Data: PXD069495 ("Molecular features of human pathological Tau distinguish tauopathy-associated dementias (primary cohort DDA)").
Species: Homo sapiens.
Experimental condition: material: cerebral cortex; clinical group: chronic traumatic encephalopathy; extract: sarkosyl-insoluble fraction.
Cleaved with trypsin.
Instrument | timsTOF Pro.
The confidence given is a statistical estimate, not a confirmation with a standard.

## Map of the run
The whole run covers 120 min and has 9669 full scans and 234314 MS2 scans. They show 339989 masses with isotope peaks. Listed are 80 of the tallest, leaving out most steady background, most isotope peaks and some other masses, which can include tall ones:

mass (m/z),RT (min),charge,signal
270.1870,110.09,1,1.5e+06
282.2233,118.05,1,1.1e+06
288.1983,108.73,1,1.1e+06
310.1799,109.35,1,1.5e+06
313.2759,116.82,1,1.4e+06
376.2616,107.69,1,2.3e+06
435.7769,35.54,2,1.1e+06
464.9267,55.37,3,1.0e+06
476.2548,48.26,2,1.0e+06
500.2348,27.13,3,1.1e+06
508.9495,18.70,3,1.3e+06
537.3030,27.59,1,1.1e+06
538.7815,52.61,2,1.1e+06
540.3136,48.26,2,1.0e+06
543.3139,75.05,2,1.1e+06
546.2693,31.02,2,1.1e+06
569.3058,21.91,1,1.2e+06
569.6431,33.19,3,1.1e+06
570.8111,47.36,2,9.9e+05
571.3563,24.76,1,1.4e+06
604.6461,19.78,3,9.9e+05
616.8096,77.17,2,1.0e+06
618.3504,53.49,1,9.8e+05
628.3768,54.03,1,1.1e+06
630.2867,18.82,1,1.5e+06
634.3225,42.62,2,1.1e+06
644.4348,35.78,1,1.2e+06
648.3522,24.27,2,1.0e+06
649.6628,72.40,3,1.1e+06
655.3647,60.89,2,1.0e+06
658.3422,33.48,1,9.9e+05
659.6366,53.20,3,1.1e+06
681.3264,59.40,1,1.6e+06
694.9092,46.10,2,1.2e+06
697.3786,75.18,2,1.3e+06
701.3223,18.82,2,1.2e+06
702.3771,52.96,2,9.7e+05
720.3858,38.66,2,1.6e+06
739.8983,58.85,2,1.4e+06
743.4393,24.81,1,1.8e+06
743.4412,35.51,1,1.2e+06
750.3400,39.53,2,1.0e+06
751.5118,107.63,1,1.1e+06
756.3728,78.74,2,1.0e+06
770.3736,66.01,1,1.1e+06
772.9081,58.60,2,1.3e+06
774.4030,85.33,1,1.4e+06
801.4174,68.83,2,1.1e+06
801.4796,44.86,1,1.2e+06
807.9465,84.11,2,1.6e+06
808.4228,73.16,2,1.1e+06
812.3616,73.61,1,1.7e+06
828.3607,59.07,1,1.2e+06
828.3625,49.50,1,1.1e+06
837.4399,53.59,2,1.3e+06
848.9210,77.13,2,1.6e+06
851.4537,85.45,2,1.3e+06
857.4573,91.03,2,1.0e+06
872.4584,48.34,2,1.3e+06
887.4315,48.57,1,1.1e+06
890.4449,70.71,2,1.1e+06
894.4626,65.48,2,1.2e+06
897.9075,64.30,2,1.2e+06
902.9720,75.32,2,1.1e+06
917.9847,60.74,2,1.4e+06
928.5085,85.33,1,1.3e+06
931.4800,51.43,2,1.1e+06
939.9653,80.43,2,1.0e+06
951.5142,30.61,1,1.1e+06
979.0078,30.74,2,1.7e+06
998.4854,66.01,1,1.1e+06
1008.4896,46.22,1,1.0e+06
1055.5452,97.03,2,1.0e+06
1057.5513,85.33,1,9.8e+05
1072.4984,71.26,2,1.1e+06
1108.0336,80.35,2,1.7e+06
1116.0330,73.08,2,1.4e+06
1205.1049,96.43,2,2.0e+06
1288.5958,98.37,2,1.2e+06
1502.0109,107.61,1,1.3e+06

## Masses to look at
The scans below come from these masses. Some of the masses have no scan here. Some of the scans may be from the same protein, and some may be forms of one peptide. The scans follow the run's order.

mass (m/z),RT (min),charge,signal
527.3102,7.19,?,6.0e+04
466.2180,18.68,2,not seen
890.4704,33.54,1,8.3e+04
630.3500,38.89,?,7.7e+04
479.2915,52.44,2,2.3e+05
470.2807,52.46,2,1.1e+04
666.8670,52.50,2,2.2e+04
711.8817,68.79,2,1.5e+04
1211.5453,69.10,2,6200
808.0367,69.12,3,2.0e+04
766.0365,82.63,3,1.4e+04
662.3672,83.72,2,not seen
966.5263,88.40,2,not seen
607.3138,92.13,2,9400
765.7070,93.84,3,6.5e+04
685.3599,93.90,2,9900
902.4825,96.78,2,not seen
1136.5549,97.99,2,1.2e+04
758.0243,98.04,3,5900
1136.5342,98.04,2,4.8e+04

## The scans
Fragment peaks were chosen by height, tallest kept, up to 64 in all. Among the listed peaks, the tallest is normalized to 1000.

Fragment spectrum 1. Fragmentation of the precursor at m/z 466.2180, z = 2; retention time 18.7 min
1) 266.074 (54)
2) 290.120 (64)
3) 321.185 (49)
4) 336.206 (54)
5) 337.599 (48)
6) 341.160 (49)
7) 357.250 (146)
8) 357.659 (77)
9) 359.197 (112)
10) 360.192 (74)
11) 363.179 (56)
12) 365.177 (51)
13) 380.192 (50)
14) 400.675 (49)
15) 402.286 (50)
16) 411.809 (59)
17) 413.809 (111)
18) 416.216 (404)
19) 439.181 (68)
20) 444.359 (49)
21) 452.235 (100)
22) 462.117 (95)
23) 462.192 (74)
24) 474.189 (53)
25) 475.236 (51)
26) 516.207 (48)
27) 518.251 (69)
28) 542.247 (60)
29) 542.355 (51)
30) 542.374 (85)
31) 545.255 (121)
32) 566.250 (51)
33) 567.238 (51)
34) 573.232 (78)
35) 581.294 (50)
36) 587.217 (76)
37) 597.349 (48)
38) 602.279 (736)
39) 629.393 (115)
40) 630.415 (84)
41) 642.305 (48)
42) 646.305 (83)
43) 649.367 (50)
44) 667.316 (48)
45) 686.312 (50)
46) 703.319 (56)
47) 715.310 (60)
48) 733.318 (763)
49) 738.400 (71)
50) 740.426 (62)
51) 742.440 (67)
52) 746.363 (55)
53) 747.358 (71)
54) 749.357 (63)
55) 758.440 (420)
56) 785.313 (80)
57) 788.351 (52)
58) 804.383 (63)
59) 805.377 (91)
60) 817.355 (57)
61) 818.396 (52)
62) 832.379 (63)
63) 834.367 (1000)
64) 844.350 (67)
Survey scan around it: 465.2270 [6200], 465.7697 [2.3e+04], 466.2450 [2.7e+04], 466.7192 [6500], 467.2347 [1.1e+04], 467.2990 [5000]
Peak identities: y3 = 359.20 | y4 = 416.22 | b5 = 516.21 | y5 = 545.26 | b6 = 573.23 | y6 = 602.28 | y7-H2O = 715.31 | y7 = 733.32 | b8 = 785.31 | y8 = 834.37
Assignment: PTMGEGPDK
Conf.: secure
From: Syntaxin-binding protein 1 (STXBP1, P61764)

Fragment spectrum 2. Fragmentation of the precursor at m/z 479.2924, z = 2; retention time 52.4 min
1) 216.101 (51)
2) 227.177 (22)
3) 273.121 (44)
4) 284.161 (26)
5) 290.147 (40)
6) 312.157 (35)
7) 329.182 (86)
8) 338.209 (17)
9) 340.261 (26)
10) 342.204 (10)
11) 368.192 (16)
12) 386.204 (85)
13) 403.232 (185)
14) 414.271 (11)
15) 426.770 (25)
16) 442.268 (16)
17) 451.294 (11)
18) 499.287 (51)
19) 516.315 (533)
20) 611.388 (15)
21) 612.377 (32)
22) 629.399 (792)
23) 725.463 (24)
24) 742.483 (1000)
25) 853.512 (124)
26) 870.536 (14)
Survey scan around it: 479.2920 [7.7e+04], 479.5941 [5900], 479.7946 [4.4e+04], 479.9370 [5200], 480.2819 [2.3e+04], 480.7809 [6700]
Peak identities: b2 = 216.10 | int(LL) = 227.18 | y2-NH3 = 273.12 | y2 = 290.15 | b3-NH3 = 312.16 | b3 = 329.18 | int(LLI) = 340.26 | int(ILD) = 342.20 | y3-NH3 = 386.20 | y3 = 403.23 | a4 = 414.27 | y7-H2O++ = 426.77 | b4 = 442.27 | y4-NH3 = 499.29 | y4 = 516.32 | y5-H2O = 611.39 | y5-NH3 = 612.38 | y5 = 629.40 | y6-NH3 = 725.46 | y6 = 742.48 | y7-NH3 = 853.51 | y7 = 870.54
Assignment: SQLLILDR
Conf.: favoured
Also possible: SQLLIIDR, outside chance
Mass alone cannot separate the I and L versions.
From: Syntaxin-binding protein 1 (STXBP1, P61764) (or a close relative)

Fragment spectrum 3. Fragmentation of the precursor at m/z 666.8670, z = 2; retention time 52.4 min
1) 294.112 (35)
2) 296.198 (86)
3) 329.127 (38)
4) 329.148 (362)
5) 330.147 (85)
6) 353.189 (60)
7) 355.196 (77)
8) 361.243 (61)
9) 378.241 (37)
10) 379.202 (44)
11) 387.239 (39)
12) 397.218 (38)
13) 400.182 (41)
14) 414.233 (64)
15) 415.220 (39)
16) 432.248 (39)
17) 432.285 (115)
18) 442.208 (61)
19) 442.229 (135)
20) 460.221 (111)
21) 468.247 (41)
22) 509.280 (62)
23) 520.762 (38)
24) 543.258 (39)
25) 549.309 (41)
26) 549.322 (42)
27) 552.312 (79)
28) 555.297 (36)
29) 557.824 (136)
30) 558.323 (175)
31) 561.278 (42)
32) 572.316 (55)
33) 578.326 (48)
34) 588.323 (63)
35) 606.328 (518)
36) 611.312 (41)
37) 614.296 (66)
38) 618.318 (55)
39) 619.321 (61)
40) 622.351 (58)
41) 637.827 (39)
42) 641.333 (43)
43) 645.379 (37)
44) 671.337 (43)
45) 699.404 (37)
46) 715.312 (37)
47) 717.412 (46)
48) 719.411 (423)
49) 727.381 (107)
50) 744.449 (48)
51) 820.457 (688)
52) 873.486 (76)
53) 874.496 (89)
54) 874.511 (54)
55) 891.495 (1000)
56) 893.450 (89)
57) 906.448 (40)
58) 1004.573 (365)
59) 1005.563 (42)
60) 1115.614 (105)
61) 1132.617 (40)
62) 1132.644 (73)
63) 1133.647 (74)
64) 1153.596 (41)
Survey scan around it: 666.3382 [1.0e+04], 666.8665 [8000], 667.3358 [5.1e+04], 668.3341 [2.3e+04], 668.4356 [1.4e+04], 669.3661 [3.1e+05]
Peak identities: b3 = 329.15 | y3 = 361.24 | a4 = 414.23 | y4 = 432.29 | b4 = 442.23 | int(ATLC[Propionamide]) = 460.22 | y10-H2O++ = 557.82 | y10-H2O++ isotope = 558.32 | y5-H2O = 588.32 | y5 = 606.33 | y11-H2O++ = 622.35 | y6 = 719.41 | y7 = 820.46 | y8-H2O = 873.49 | y8 = 891.50 | y9 = 1004.57 | y10-NH3 = 1115.61 | y10 = 1132.64 | y10 isotope = 1133.65
Assignment: AEQIATLC[Propionamide]ATLK
Conf.: secure
From: Syntaxin-binding protein 1 (STXBP1, P61764)

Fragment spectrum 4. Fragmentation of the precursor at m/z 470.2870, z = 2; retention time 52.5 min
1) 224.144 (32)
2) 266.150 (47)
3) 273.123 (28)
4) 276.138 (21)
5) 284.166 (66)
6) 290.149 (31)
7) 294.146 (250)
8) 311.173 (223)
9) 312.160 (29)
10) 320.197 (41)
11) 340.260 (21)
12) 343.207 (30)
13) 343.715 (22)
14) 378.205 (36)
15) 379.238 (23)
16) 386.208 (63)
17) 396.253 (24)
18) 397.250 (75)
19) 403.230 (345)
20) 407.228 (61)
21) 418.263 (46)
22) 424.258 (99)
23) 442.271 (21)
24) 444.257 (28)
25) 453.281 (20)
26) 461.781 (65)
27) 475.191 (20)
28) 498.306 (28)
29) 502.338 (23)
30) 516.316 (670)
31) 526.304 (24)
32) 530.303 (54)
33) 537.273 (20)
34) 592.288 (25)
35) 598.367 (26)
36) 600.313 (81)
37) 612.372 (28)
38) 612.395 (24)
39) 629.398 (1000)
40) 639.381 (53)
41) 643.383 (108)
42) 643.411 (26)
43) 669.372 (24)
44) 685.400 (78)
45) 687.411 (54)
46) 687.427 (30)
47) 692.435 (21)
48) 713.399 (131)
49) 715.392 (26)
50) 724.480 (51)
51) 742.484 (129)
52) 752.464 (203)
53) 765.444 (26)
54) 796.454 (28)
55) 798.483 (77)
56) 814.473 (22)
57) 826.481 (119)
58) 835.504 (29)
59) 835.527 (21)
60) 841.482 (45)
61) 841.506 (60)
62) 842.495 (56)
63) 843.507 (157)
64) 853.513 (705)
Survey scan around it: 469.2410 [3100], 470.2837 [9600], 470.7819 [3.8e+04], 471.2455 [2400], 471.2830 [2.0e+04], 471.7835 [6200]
Peak identities: y2-NH3 = 273.12 | y2 = 290.15 | b3-NH3 = 294.15 | b3 = 311.17 | int(LLI) = 340.26 | y3-NH3 = 386.21 | y3 = 403.23 | b4-NH3 = 407.23 | b4 = 424.26 | y4-H2O = 498.31 | y4 = 516.32 | y5-NH3 = 612.37 | y5 = 629.40 | y6-H2O = 724.48 | y6 = 742.48 | b7 = 765.44 | y7-NH3 = 853.51
Assignment: S[Dehydrated]QLLILDR
Conf.: favoured
Also possible: S[Dehydrated]QLLIIDR, outside chance
Mass alone cannot separate the I and L versions.
From: Syntaxin-binding protein 1 (STXBP1, P61764) (or a close relative)

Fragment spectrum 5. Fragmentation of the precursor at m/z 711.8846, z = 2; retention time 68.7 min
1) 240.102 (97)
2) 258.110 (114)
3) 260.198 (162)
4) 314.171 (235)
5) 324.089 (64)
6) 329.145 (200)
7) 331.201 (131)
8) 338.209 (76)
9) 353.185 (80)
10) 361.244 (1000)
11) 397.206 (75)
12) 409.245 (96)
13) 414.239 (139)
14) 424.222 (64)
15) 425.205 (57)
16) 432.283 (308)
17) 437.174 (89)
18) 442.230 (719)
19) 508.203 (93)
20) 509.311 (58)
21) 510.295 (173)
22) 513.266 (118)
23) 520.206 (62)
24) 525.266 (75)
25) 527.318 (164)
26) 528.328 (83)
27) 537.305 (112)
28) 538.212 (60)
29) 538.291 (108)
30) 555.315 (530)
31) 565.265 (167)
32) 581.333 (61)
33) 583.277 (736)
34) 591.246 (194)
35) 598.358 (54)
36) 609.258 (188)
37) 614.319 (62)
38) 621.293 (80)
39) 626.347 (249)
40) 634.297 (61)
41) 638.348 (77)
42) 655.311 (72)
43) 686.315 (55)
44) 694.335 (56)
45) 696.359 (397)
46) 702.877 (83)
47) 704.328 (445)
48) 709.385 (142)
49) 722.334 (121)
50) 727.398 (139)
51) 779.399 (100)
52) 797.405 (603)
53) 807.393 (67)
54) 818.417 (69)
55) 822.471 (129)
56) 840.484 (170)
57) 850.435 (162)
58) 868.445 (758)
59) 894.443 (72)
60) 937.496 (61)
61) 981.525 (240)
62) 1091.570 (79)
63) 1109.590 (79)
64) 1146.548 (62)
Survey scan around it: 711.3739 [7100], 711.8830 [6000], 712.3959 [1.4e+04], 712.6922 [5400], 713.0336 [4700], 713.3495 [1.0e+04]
Compared with scan 3, the neutral mass is about 90.04 Da heavier. Recurring here: scan 3's y3 and y4. Moved by the same mass: that scan's y5 to 696.36 (y6 here), y8 to 981.53 (y9 here).
Peak identities: int(EQ) = 258.11 | y2 = 260.20 | b3 = 314.17 | int(C[Trioxidation]AT) = 324.09 | int(AEQ) = 329.15 | y3 = 361.24 | b4-H2O = 424.22 | b4-NH3 = 425.21 | y4 = 432.28 | int(ATLC[Trioxidation]) = 437.17 | b4 = 442.23 | a5 = 527.32 | b5-H2O = 537.31 | b5-NH3 = 538.29 | b5 = 555.32 | y5-H2O = 565.27 | y5 = 583.28 | a6 = 598.36 | b6 = 626.35 | y6 = 696.36 | precursor-H2O++ = 702.88 | b7-H2O = 709.39 | b7 = 727.40 | y7-H2O = 779.40 | y7 = 797.41 | b8-H2O = 822.47 | b8 = 840.48 | y8-H2O = 850.44 | y8 = 868.45 | y9 = 981.53 | y10-H2O = 1091.57 | y10 = 1109.59 | b11-NH3 = 1146.55
Assignment: LAEQIATLC[Trioxidation]ATLK
Conf.: probable
From: Syntaxin-binding protein 1 (STXBP1, P61764)

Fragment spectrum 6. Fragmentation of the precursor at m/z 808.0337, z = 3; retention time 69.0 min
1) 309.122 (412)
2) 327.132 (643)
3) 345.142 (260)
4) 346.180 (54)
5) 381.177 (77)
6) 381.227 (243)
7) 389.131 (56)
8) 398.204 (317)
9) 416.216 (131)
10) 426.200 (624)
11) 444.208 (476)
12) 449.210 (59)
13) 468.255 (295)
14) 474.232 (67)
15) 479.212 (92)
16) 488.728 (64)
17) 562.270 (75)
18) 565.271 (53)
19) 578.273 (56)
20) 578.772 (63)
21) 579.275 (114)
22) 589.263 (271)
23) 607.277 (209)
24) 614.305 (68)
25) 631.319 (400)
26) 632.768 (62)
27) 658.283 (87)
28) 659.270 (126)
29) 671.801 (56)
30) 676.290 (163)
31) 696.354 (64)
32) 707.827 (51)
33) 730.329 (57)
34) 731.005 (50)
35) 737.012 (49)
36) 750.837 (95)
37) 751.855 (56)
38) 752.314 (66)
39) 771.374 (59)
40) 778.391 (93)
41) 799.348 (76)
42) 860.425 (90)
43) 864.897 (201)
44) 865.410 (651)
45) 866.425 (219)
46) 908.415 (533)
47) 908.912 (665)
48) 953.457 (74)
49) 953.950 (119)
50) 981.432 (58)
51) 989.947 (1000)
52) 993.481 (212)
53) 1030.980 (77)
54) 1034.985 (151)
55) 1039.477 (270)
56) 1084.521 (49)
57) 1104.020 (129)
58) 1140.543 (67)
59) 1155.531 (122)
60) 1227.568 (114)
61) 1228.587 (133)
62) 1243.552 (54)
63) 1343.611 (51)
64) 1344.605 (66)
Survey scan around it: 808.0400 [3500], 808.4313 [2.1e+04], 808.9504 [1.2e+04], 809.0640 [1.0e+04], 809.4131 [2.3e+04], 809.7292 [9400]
Peak identities: b3-H2O = 327.13 | b3 = 345.14 | y6-NH3++ = 381.18 | y3 = 381.23 | int(DSAD) = 389.13 | a4 = 416.22 | b4-H2O = 426.20 | b4 = 444.21 | y4 = 468.26 | int(YSLD) = 479.21 | y8-NH3++ = 488.73 | y9-NH3++ = 562.27 | a5 = 579.28 | b5-H2O = 589.26 | b5 = 607.28 | y10++ = 614.31 | y5 = 631.32 | y11++ = 671.80 | b6-H2O = 676.29 | y13++ = 750.84 | y6 = 778.39 | y14-H2O++ = 799.35 | y15++ = 864.90 | y7 = 865.41 | y16++ = 908.42 | y16++ isotope = 908.91 | y17-NH3++ = 981.43 | y17++ = 989.95 | y8 = 993.48 | y18-NH3++ = 1030.98 | y18++ = 1039.48 | y9 = 1140.54 | y10 = 1227.57
Assignment: ESQVYSLDSADSFQSFYSPHK
Conf.: secure
From: Syntaxin-binding protein 1 (STXBP1, P61764)

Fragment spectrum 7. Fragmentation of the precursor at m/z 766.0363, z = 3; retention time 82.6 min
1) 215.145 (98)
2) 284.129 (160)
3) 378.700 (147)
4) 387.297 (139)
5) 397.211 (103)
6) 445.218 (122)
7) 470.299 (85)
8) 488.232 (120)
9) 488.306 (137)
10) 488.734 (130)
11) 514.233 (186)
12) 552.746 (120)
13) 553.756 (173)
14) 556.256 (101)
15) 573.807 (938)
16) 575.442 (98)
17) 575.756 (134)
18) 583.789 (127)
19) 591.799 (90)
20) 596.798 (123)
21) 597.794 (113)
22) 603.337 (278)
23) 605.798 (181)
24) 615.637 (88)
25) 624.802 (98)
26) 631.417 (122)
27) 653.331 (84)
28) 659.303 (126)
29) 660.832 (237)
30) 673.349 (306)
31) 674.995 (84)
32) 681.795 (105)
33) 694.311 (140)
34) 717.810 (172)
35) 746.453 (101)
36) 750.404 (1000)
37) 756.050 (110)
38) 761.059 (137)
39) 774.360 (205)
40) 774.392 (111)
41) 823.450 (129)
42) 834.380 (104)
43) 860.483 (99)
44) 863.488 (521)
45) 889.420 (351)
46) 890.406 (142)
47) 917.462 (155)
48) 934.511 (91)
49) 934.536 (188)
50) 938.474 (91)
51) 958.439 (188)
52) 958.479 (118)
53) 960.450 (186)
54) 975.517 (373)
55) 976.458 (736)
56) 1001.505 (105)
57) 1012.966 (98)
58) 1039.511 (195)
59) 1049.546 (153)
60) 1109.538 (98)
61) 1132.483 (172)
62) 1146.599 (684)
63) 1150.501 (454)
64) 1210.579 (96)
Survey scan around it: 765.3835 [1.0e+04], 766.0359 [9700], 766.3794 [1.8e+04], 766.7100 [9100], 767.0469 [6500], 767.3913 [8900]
Peak identities: b7-H2O++ = 378.70 | int(PDAL) = 397.21 | b8++ = 445.22 | y4-H2O = 470.30 | y4 = 488.31 | b9++ = 488.73 | y10++ = 573.81 | b10++ = 575.76 | y5 = 603.34 | int(PDALFN[Deamidated]) = 659.30 | y11++ = 660.83 | b6 = 673.35 | b12++ = 681.80 | y6 = 750.40 | b7 = 774.39 | y7 = 863.49 | b8 = 889.42 | y8 = 934.54 | b9-H2O = 958.44 | b9 = 976.46 | y9 = 1049.55 | b10-H2O = 1132.48 | y10 = 1146.60 | b10 = 1150.50
Assignment: AAHVFFTDSC[Propionamide]PDALFN[Deamidated]ELVK
Conf.: secure
From: Syntaxin-binding protein 1 (STXBP1, P61764)

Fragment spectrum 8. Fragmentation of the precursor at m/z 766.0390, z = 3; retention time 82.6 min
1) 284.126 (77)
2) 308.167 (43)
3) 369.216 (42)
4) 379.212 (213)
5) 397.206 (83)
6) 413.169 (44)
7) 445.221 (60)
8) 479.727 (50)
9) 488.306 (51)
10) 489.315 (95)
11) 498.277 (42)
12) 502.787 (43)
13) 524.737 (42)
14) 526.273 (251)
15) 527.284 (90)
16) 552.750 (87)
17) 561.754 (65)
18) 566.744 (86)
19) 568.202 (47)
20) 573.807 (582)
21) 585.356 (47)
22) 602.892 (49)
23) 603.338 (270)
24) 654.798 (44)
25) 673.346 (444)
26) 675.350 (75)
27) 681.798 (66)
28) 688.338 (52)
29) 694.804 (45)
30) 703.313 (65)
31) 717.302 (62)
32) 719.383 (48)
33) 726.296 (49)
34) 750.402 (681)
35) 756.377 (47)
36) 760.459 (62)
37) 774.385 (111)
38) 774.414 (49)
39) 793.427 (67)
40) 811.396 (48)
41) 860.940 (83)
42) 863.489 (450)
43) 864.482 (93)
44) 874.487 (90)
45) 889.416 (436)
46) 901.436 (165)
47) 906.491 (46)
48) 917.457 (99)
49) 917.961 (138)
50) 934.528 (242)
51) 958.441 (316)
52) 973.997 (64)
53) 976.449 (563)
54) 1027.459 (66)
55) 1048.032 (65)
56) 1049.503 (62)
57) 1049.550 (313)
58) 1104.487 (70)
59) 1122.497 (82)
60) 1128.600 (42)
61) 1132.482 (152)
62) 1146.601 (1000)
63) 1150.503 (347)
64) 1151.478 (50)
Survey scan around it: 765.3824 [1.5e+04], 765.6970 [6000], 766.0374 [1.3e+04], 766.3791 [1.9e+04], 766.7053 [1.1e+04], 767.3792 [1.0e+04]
The same precursor as scan 7 and at about the same time. Shared peaks include that scan's y4, y5, y6, y7, y8, y9, y10 and y10++.
Peak identities: int(PDA) = 284.13 | b4 = 379.21 | int(PDAL) = 397.21 | b8++ = 445.22 | b9-H2O++ = 479.73 | y4 = 488.31 | b5 = 526.27 | b10-H2O++ = 566.74 | y10++ = 573.81 | y5 = 603.34 | b6 = 673.35 | b12++ = 681.80 | b13++ = 717.30 | y6 = 750.40 | b7-H2O = 756.38 | b7 = 774.39 | y7 = 863.49 | b8 = 889.42 | y8 = 934.53 | b9-H2O = 958.44 | b9 = 976.45 | y9 = 1049.55 | a10 = 1122.50 | y10-H2O = 1128.60 | b10-H2O = 1132.48 | y10 = 1146.60 | b10 = 1150.50
Assignment: AAHVFFTDSC[Propionamide]PDALFN[Deamidated]ELVK
Conf.: secure
From: Syntaxin-binding protein 1 (STXBP1, P61764)

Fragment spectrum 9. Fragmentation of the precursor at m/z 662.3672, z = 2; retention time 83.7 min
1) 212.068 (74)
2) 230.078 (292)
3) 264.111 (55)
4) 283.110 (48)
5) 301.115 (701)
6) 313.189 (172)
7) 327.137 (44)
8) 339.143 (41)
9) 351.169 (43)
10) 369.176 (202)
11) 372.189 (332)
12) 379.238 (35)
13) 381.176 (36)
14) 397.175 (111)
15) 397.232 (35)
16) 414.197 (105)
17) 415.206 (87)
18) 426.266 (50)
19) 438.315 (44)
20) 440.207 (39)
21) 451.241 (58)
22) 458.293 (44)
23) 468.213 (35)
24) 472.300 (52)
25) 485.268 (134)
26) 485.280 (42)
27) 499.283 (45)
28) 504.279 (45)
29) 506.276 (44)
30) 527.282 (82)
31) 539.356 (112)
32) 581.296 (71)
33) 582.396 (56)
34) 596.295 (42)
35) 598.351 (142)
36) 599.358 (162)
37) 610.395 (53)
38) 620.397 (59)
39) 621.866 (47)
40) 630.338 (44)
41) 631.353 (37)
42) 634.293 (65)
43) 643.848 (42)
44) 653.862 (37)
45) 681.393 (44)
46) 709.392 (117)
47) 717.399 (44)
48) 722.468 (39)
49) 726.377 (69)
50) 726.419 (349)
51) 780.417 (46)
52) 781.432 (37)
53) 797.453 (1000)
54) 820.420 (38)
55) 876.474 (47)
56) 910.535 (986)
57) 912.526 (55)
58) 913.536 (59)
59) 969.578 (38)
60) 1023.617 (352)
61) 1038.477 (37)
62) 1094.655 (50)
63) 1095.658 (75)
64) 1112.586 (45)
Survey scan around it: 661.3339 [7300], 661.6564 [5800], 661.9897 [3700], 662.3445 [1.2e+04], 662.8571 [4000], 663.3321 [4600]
Peak identities: b2-H2O = 212.07 | b2 = 230.08 | b3 = 301.12 | int(LAQ) = 313.19 | y3 = 372.19 | b4-NH3 = 397.18 | b4 = 414.20 | y4 = 485.27 | a5 = 499.28 | b5 = 527.28 | b6-NH3 = 581.30 | y5 = 598.35 | precursor-NH3++ = 653.86 | y6-NH3 = 709.39 | b7 = 726.38 | y6 = 726.42 | y7-NH3 = 780.42 | y7 = 797.45 | y8 = 910.54 | y9 = 1023.62 | y10 = 1094.66
Assignment: DNALLAQLIQD[Dehydrated]K
Conf.: probable
From: Syntaxin-binding protein 1 (STXBP1, P61764)

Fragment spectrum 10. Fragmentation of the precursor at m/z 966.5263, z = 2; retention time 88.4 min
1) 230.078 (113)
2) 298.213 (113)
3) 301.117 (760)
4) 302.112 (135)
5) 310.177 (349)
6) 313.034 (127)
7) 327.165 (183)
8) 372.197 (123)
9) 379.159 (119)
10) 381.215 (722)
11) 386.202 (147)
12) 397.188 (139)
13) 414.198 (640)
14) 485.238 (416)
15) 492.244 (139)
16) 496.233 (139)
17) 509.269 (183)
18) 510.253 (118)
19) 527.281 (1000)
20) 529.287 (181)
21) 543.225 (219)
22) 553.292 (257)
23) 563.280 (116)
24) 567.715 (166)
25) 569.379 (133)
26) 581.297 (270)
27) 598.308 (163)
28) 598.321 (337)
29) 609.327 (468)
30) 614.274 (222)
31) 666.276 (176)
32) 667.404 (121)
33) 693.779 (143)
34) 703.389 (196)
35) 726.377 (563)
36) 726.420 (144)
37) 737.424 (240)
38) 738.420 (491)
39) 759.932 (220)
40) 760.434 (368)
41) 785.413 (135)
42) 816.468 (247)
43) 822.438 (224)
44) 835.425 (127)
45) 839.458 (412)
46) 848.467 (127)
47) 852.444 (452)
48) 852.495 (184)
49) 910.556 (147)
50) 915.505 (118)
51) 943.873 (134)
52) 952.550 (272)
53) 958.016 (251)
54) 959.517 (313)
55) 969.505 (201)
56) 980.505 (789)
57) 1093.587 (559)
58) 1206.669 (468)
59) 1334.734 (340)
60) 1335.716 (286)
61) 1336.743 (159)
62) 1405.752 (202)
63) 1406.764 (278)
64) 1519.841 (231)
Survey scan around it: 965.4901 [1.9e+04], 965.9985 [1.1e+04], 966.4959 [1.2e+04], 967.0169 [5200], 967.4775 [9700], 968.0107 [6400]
Relative to scan 9, the neutral mass is about 608.32 Da heavier. Recurring here: that scan's b2, b3, b4, b5 and b7. Moved by the same mass: that scan's y3 to 980.51 (y8 here), y4 to 1093.59 (y9 here), y5 to 1206.67 (y10 here), y6 to 1334.73 (y11 here), y7 to 1405.75 (y12 here).
Peak identities: b2 = 230.08 | int(ALL) = 298.21 | b3 = 301.12 | y2 = 310.18 | y3 = 381.22 | a4 = 386.20 | b4 = 414.20 | y4 = 496.23 | b5-H2O = 509.27 | b5-NH3 = 510.25 | b5 = 527.28 | b6-NH3 = 581.30 | b6 = 598.32 | y5 = 609.33 | y12++ = 703.39 | b7 = 726.38 | y6 = 737.42 | y13++ = 759.93 | y13++ isotope = 760.43 | y14++ = 816.47 | b8-NH3 = 822.44 | y7-NH3 = 835.43 | b8 = 839.46 | y7 = 852.44 | b9 = 952.55 | precursor-NH3++ = 958.02 | y8 = 980.51 | y9 = 1093.59 | y10 = 1206.67 | y11 = 1334.73 | y12 = 1405.75 | y12 isotope = 1406.76
Assignment: DNALLAQLIQDKLDAYK
Conf.: secure
From: Syntaxin-binding protein 1 (STXBP1, P61764)

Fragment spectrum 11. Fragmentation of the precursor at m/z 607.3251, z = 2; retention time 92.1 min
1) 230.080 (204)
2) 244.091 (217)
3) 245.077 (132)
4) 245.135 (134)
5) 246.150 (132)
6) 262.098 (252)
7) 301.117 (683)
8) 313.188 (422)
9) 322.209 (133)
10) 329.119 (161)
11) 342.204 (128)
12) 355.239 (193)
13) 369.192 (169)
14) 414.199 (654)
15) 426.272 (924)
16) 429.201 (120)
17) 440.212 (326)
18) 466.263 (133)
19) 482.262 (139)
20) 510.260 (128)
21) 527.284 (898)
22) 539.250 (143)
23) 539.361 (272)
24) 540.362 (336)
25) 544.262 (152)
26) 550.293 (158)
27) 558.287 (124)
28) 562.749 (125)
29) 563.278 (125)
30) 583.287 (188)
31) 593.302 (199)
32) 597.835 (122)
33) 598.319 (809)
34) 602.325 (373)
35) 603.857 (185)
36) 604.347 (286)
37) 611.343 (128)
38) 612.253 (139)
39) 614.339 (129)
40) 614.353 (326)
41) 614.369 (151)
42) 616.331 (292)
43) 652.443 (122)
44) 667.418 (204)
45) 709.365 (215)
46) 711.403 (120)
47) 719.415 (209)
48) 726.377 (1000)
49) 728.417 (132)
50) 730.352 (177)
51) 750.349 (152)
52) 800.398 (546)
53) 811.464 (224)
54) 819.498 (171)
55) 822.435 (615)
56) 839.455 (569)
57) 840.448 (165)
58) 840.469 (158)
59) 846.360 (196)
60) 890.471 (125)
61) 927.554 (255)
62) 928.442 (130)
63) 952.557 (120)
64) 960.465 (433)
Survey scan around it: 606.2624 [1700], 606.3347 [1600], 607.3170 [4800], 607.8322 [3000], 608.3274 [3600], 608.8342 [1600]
Against scan 10, the neutral mass is about 718.40 Da lighter. The peaks in common include that scan's b2, b3, b4, b5, b6, b7, b8 and b9. Moved by the same mass: that scan's y11 to 616.33 (y5 here).
Peak identities: b2 = 230.08 | y2-H2O = 244.09 | y2-NH3 = 245.08 | b3 = 301.12 | int(LAQ) = 313.19 | b4 = 414.20 | int(LLAQ) = 426.27 | b5-NH3 = 510.26 | b5 = 527.28 | b6 = 598.32 | y5 = 616.33 | b7-NH3 = 709.37 | b7 = 726.38 | a8 = 811.46 | b8-NH3 = 822.44 | b8 = 839.46 | b9 = 952.56
Assignment: DNALLAQLIQD
Conf.: secure
From: Syntaxin-binding protein 1 (STXBP1, P61764)

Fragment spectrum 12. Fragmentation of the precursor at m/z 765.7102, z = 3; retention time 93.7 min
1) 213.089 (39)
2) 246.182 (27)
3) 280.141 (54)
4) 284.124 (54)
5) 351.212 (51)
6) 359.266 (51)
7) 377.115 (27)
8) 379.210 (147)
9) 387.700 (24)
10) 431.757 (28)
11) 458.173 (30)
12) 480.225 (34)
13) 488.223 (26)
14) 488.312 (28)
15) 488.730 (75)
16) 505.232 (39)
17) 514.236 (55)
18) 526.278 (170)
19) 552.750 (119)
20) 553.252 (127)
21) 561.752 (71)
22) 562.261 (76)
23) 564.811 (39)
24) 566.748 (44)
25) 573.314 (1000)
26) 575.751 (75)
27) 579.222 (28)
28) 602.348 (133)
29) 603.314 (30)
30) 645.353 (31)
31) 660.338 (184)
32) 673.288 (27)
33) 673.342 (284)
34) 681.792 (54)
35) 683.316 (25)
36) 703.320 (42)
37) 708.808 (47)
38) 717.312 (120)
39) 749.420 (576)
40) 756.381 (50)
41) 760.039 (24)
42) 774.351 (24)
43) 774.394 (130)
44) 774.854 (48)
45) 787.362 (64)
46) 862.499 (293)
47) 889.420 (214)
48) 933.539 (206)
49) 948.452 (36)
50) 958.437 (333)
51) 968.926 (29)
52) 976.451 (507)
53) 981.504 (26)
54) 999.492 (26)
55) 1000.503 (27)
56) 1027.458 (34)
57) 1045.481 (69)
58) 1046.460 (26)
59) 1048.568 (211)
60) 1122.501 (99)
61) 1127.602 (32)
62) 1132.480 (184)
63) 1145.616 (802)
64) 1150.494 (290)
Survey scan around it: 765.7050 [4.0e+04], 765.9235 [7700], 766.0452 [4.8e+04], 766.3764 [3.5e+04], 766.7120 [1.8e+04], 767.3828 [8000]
Against scan 7, this peptide measures about 0.98 Da lighter. Shared peaks include scan 7's b7, b8, b9, b9++, b10, b10++, b12++ and y4. Moved by the same mass: that scan's y5 to 602.35, y6 to 749.42, y7 to 862.50, y8 to 933.54, y9 to 1048.57.
Peak identities: int(PD) = 213.09 | y2 = 246.18 | b3 = 280.14 | int(PDA) = 284.12 | a4 = 351.21 | y3 = 359.27 | int(DSC[Propionamide]) = 377.12 | b4 = 379.21 | b7++ = 387.70 | y7++ = 431.76 | int(C[Propionamide]PDA) = 458.17 | y4 = 488.31 | b9++ = 488.73 | b5 = 526.28 | b10-H2O++ = 566.75 | y10++ = 573.31 | b10++ = 575.75 | y5 = 602.35 | a6 = 645.35 | y11++ = 660.34 | b6 = 673.34 | b12++ = 681.79 | b13++ = 717.31 | y6 = 749.42 | b7-H2O = 756.38 | precursor-NH3+++ = 760.04 | b7 = 774.39 | y7 = 862.50 | b8 = 889.42 | y8 = 933.54 | a9 = 948.45 | b9-H2O = 958.44 | b17++ = 968.93 | b9 = 976.45 | y17-H2O++ = 999.49 | y9 = 1048.57 | a10 = 1122.50 | y10-H2O = 1127.60 | b10-H2O = 1132.48 | y10 = 1145.62 | b10 = 1150.49
Assignment: AAHVFFTDSC[Propionamide]PDALFNELVK
Conf.: secure
From: Syntaxin-binding protein 1 (STXBP1, P61764)

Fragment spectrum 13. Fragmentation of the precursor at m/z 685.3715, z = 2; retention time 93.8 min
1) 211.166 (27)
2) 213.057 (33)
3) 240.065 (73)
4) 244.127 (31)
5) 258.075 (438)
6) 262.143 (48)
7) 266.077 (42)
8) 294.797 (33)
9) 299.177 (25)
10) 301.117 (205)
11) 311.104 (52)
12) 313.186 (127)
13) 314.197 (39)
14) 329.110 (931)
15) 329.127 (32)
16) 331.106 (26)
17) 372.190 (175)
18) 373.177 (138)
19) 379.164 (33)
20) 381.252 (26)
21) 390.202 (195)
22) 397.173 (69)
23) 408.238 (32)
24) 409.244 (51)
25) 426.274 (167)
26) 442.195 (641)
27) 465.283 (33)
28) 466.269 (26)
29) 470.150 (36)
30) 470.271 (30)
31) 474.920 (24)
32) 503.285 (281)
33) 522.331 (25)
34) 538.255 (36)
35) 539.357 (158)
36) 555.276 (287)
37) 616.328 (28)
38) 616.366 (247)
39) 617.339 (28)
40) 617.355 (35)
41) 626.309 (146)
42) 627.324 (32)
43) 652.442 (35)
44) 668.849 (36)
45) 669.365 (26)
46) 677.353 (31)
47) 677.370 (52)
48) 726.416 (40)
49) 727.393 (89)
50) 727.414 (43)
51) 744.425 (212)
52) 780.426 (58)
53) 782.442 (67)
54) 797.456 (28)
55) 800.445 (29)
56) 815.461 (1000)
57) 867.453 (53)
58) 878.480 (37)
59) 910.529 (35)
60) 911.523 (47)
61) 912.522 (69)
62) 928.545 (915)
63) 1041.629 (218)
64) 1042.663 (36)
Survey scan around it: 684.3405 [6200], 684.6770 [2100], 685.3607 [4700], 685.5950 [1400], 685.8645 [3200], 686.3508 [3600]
Peak identities: b2-H2O = 240.07 | y2-H2O = 244.13 | b2 = 258.08 | y2 = 262.14 | a3 = 301.12 | b3-H2O = 311.10 | int(LAQ) = 313.19 | b3 = 329.11 | y3-H2O = 372.19 | y3-NH3 = 373.18 | y3 = 390.20 | y7++ = 408.24 | int(LLAQ) = 426.27 | b4 = 442.20 | y4 = 503.29 | b5-NH3 = 538.26 | b5 = 555.28 | y5 = 616.37 | b6 = 626.31 | y6-H2O = 726.42 | y6-NH3 = 727.39 | y6 = 744.43 | y7-H2O = 797.46 | y7 = 815.46 | b8 = 867.45 | y8-H2O = 910.53 | y8-NH3 = 911.52 | y8 = 928.55 | y9 = 1041.63
Assignment: [Formyl]-DNALLAQLIQDK
Conf.: probable
From: Syntaxin-binding protein 1 (STXBP1, P61764)

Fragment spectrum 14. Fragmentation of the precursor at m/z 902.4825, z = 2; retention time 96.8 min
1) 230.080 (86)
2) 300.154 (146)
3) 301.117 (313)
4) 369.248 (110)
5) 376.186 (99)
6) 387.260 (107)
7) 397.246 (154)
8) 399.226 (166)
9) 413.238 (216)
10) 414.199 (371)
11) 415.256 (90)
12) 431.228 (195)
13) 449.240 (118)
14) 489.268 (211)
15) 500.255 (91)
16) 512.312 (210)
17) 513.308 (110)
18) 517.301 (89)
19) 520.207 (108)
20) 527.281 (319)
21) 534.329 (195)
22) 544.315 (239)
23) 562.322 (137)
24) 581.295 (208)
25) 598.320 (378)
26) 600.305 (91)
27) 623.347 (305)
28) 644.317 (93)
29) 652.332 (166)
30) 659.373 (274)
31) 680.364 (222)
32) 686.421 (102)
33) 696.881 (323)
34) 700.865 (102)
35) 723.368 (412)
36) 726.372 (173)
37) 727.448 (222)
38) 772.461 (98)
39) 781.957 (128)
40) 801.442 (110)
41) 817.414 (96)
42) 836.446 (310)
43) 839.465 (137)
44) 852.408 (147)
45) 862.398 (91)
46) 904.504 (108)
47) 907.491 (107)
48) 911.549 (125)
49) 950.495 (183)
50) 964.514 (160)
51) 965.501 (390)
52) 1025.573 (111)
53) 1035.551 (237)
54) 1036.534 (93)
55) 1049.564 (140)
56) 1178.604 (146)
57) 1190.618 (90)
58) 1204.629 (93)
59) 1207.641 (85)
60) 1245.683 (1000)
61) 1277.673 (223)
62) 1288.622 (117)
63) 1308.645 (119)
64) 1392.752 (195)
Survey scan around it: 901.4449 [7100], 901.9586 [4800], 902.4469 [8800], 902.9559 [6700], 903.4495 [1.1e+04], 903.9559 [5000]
Relative to scan 10, this peptide measures about 128.09 Da lighter. The peaks in common include that scan's b2, b3, b4, b5, b6, b7 and b8. Moved by the same mass: that scan's y8 to 852.41 (y7 here), y9 to 965.50 (y8 here), y12 to 1277.67 (y11 here).
Peak identities: b2 = 230.08 | int(LDA) = 300.15 | b3 = 301.12 | int(ALLA) = 369.25 | b4 = 414.20 | b5 = 527.28 | b6-NH3 = 581.30 | b6 = 598.32 | b7 = 726.37 | y15-NH3++ = 836.45 | b8 = 839.47 | y7 = 852.41 | y8 = 965.50 | b11-NH3 = 1178.60 | y11 = 1277.67
Assignment: DNALLAQLIQDKLDAY
Conf.: secure
From: Syntaxin-binding protein 1 (STXBP1, P61764)

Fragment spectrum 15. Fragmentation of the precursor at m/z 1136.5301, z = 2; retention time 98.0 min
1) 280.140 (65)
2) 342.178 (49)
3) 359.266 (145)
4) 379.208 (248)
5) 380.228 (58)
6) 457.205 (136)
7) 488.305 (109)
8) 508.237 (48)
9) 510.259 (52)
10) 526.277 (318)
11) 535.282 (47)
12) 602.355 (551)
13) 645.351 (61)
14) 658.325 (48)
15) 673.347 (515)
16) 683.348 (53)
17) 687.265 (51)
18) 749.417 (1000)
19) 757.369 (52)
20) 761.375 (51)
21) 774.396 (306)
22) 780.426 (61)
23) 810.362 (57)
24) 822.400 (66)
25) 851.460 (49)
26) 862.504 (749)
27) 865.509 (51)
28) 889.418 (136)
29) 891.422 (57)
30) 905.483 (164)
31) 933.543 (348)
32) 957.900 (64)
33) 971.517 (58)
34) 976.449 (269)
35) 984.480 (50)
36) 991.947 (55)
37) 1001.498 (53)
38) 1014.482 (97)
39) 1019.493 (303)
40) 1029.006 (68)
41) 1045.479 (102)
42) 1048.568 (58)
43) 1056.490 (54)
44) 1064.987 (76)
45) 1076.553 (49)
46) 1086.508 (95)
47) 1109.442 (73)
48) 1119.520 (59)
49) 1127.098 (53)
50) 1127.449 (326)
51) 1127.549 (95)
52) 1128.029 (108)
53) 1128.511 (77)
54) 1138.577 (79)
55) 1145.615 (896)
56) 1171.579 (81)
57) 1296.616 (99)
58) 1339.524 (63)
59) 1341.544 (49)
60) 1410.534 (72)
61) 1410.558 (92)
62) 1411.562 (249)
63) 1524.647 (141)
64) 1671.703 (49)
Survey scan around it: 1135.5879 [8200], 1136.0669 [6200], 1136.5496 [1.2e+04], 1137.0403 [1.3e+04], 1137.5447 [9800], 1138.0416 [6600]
Relative to scan 12, the neutral mass is about 23.06 Da lighter. Shared peaks include scan 12's y3, y4, y5, y6, y7, y8, y9 and y10. Moved by the same mass: scan 12's b10 to 1127.45.
Peak identities: b3 = 280.14 | y3 = 359.27 | b4 = 379.21 | y4 = 488.31 | b5 = 526.28 | y5 = 602.36 | a6 = 645.35 | b6 = 673.35 | y6 = 749.42 | b7 = 774.40 | y7 = 862.50 | b8 = 889.42 | y8 = 933.54 | b9 = 976.45 | y9 = 1048.57 | y18-H2O++ = 1056.49 | b10-H2O = 1109.44 | b10 = 1127.45 | precursor-NH3++ = 1128.03 | y10 = 1145.62 | y11 = 1296.62 | b12 = 1339.52 | b13 = 1410.56
Assignment: AAHVFFTDSC[Trioxidation]PDALFNELVK
Conf.: probable
From: Syntaxin-binding protein 1 (STXBP1, P61764)

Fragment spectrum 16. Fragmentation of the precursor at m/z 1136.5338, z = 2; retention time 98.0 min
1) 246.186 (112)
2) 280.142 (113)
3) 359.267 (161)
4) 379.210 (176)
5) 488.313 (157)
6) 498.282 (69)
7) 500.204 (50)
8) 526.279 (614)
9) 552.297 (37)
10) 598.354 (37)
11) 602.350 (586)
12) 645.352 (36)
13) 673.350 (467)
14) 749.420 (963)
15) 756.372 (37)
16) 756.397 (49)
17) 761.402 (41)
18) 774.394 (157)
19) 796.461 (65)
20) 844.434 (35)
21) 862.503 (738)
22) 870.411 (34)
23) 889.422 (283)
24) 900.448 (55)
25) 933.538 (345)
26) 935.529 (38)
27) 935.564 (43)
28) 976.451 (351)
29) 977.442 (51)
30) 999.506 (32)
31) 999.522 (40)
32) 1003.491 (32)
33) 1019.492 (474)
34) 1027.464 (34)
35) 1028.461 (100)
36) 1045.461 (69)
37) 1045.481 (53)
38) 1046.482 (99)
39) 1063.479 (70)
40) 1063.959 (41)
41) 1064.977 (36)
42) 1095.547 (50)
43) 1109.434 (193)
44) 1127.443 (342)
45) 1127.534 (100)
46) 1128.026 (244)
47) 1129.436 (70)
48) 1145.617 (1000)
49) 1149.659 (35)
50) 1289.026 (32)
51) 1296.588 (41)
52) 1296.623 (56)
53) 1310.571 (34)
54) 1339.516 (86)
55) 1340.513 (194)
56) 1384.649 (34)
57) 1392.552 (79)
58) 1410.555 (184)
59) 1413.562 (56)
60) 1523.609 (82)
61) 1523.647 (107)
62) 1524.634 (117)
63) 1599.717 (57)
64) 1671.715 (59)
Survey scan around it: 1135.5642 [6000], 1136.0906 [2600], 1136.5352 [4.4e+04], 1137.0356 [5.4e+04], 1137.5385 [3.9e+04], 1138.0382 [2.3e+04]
The same precursor as scan 15 and at about the same time. The peaks in common include scan 15's y3, y4, y5, y6, y7, y8, y10 and y11.
Peak identities: b3 = 280.14 | y3 = 359.27 | b4 = 379.21 | y4 = 488.31 | a5 = 498.28 | b5 = 526.28 | y5 = 602.35 | a6 = 645.35 | b6 = 673.35 | y6 = 749.42 | b7-H2O = 756.37 | b7 = 774.39 | y7 = 862.50 | b8 = 889.42 | y8 = 933.54 | b9 = 976.45 | b19++ = 1063.48 | b10-H2O = 1109.43 | b10 = 1127.44 | precursor-H2O++ = 1127.53 | precursor-NH3++ = 1128.03 | y10 = 1145.62 | y11 = 1296.62 | b12 = 1339.52 | b13-H2O = 1392.55 | b13 = 1410.56 | b14 = 1523.65 | y14 = 1599.72
Assignment: AAHVFFTDSC[Trioxidation]PDALFNELVK
Conf.: probable
From: Syntaxin-binding protein 1 (STXBP1, P61764)

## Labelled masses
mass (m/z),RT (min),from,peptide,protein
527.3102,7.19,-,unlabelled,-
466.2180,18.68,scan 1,PTMGEGPDK,STXBP1
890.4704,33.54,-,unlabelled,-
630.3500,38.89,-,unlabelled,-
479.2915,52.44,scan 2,SQLLILDR (I or L uncertain),STXBP1 (or a close relative)
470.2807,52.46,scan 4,S[Dehydrated]QLLILDR (I or L uncertain),STXBP1 (or a close relative)
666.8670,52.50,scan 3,AEQIATLC[Propionamide]ATLK,STXBP1
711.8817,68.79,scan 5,LAEQIATLC[Trioxidation]ATLK,STXBP1
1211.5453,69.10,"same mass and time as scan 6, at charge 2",ESQVYSLDSADSFQSFYSPHK,STXBP1
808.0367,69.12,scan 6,ESQVYSLDSADSFQSFYSPHK,STXBP1
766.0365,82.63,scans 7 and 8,AAHVFFTDSC[Propionamide]PDALFN[Deamidated]ELVK,STXBP1
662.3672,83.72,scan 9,DNALLAQLIQD[Dehydrated]K,STXBP1
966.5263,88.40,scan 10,DNALLAQLIQDKLDAYK,STXBP1
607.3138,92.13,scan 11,DNALLAQLIQD,STXBP1
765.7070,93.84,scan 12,AAHVFFTDSC[Propionamide]PDALFNELVK,STXBP1
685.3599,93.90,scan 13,[Formyl]-DNALLAQLIQDK,STXBP1
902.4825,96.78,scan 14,DNALLAQLIQDKLDAY,STXBP1
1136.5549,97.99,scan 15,AAHVFFTDSC[Trioxidation]PDALFNELVK,STXBP1
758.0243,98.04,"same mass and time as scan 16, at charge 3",AAHVFFTDSC[Trioxidation]PDALFNELVK,STXBP1
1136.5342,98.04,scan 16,AAHVFFTDSC[Trioxidation]PDALFNELVK,STXBP1

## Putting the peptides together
- Scans 1, 2, 3, 4, 5, 6, 7, 8, 9, 10, 11, 12, 13, 14, 15 and 16: 10 peptides of Syntaxin-binding protein 1 (STXBP1, P61764). These scans cover residues 101-120, 141-161, 172-184, 197-213, 217-225 and 228-235 of its 594 residues. 1 of the peptides could also come from a close relative.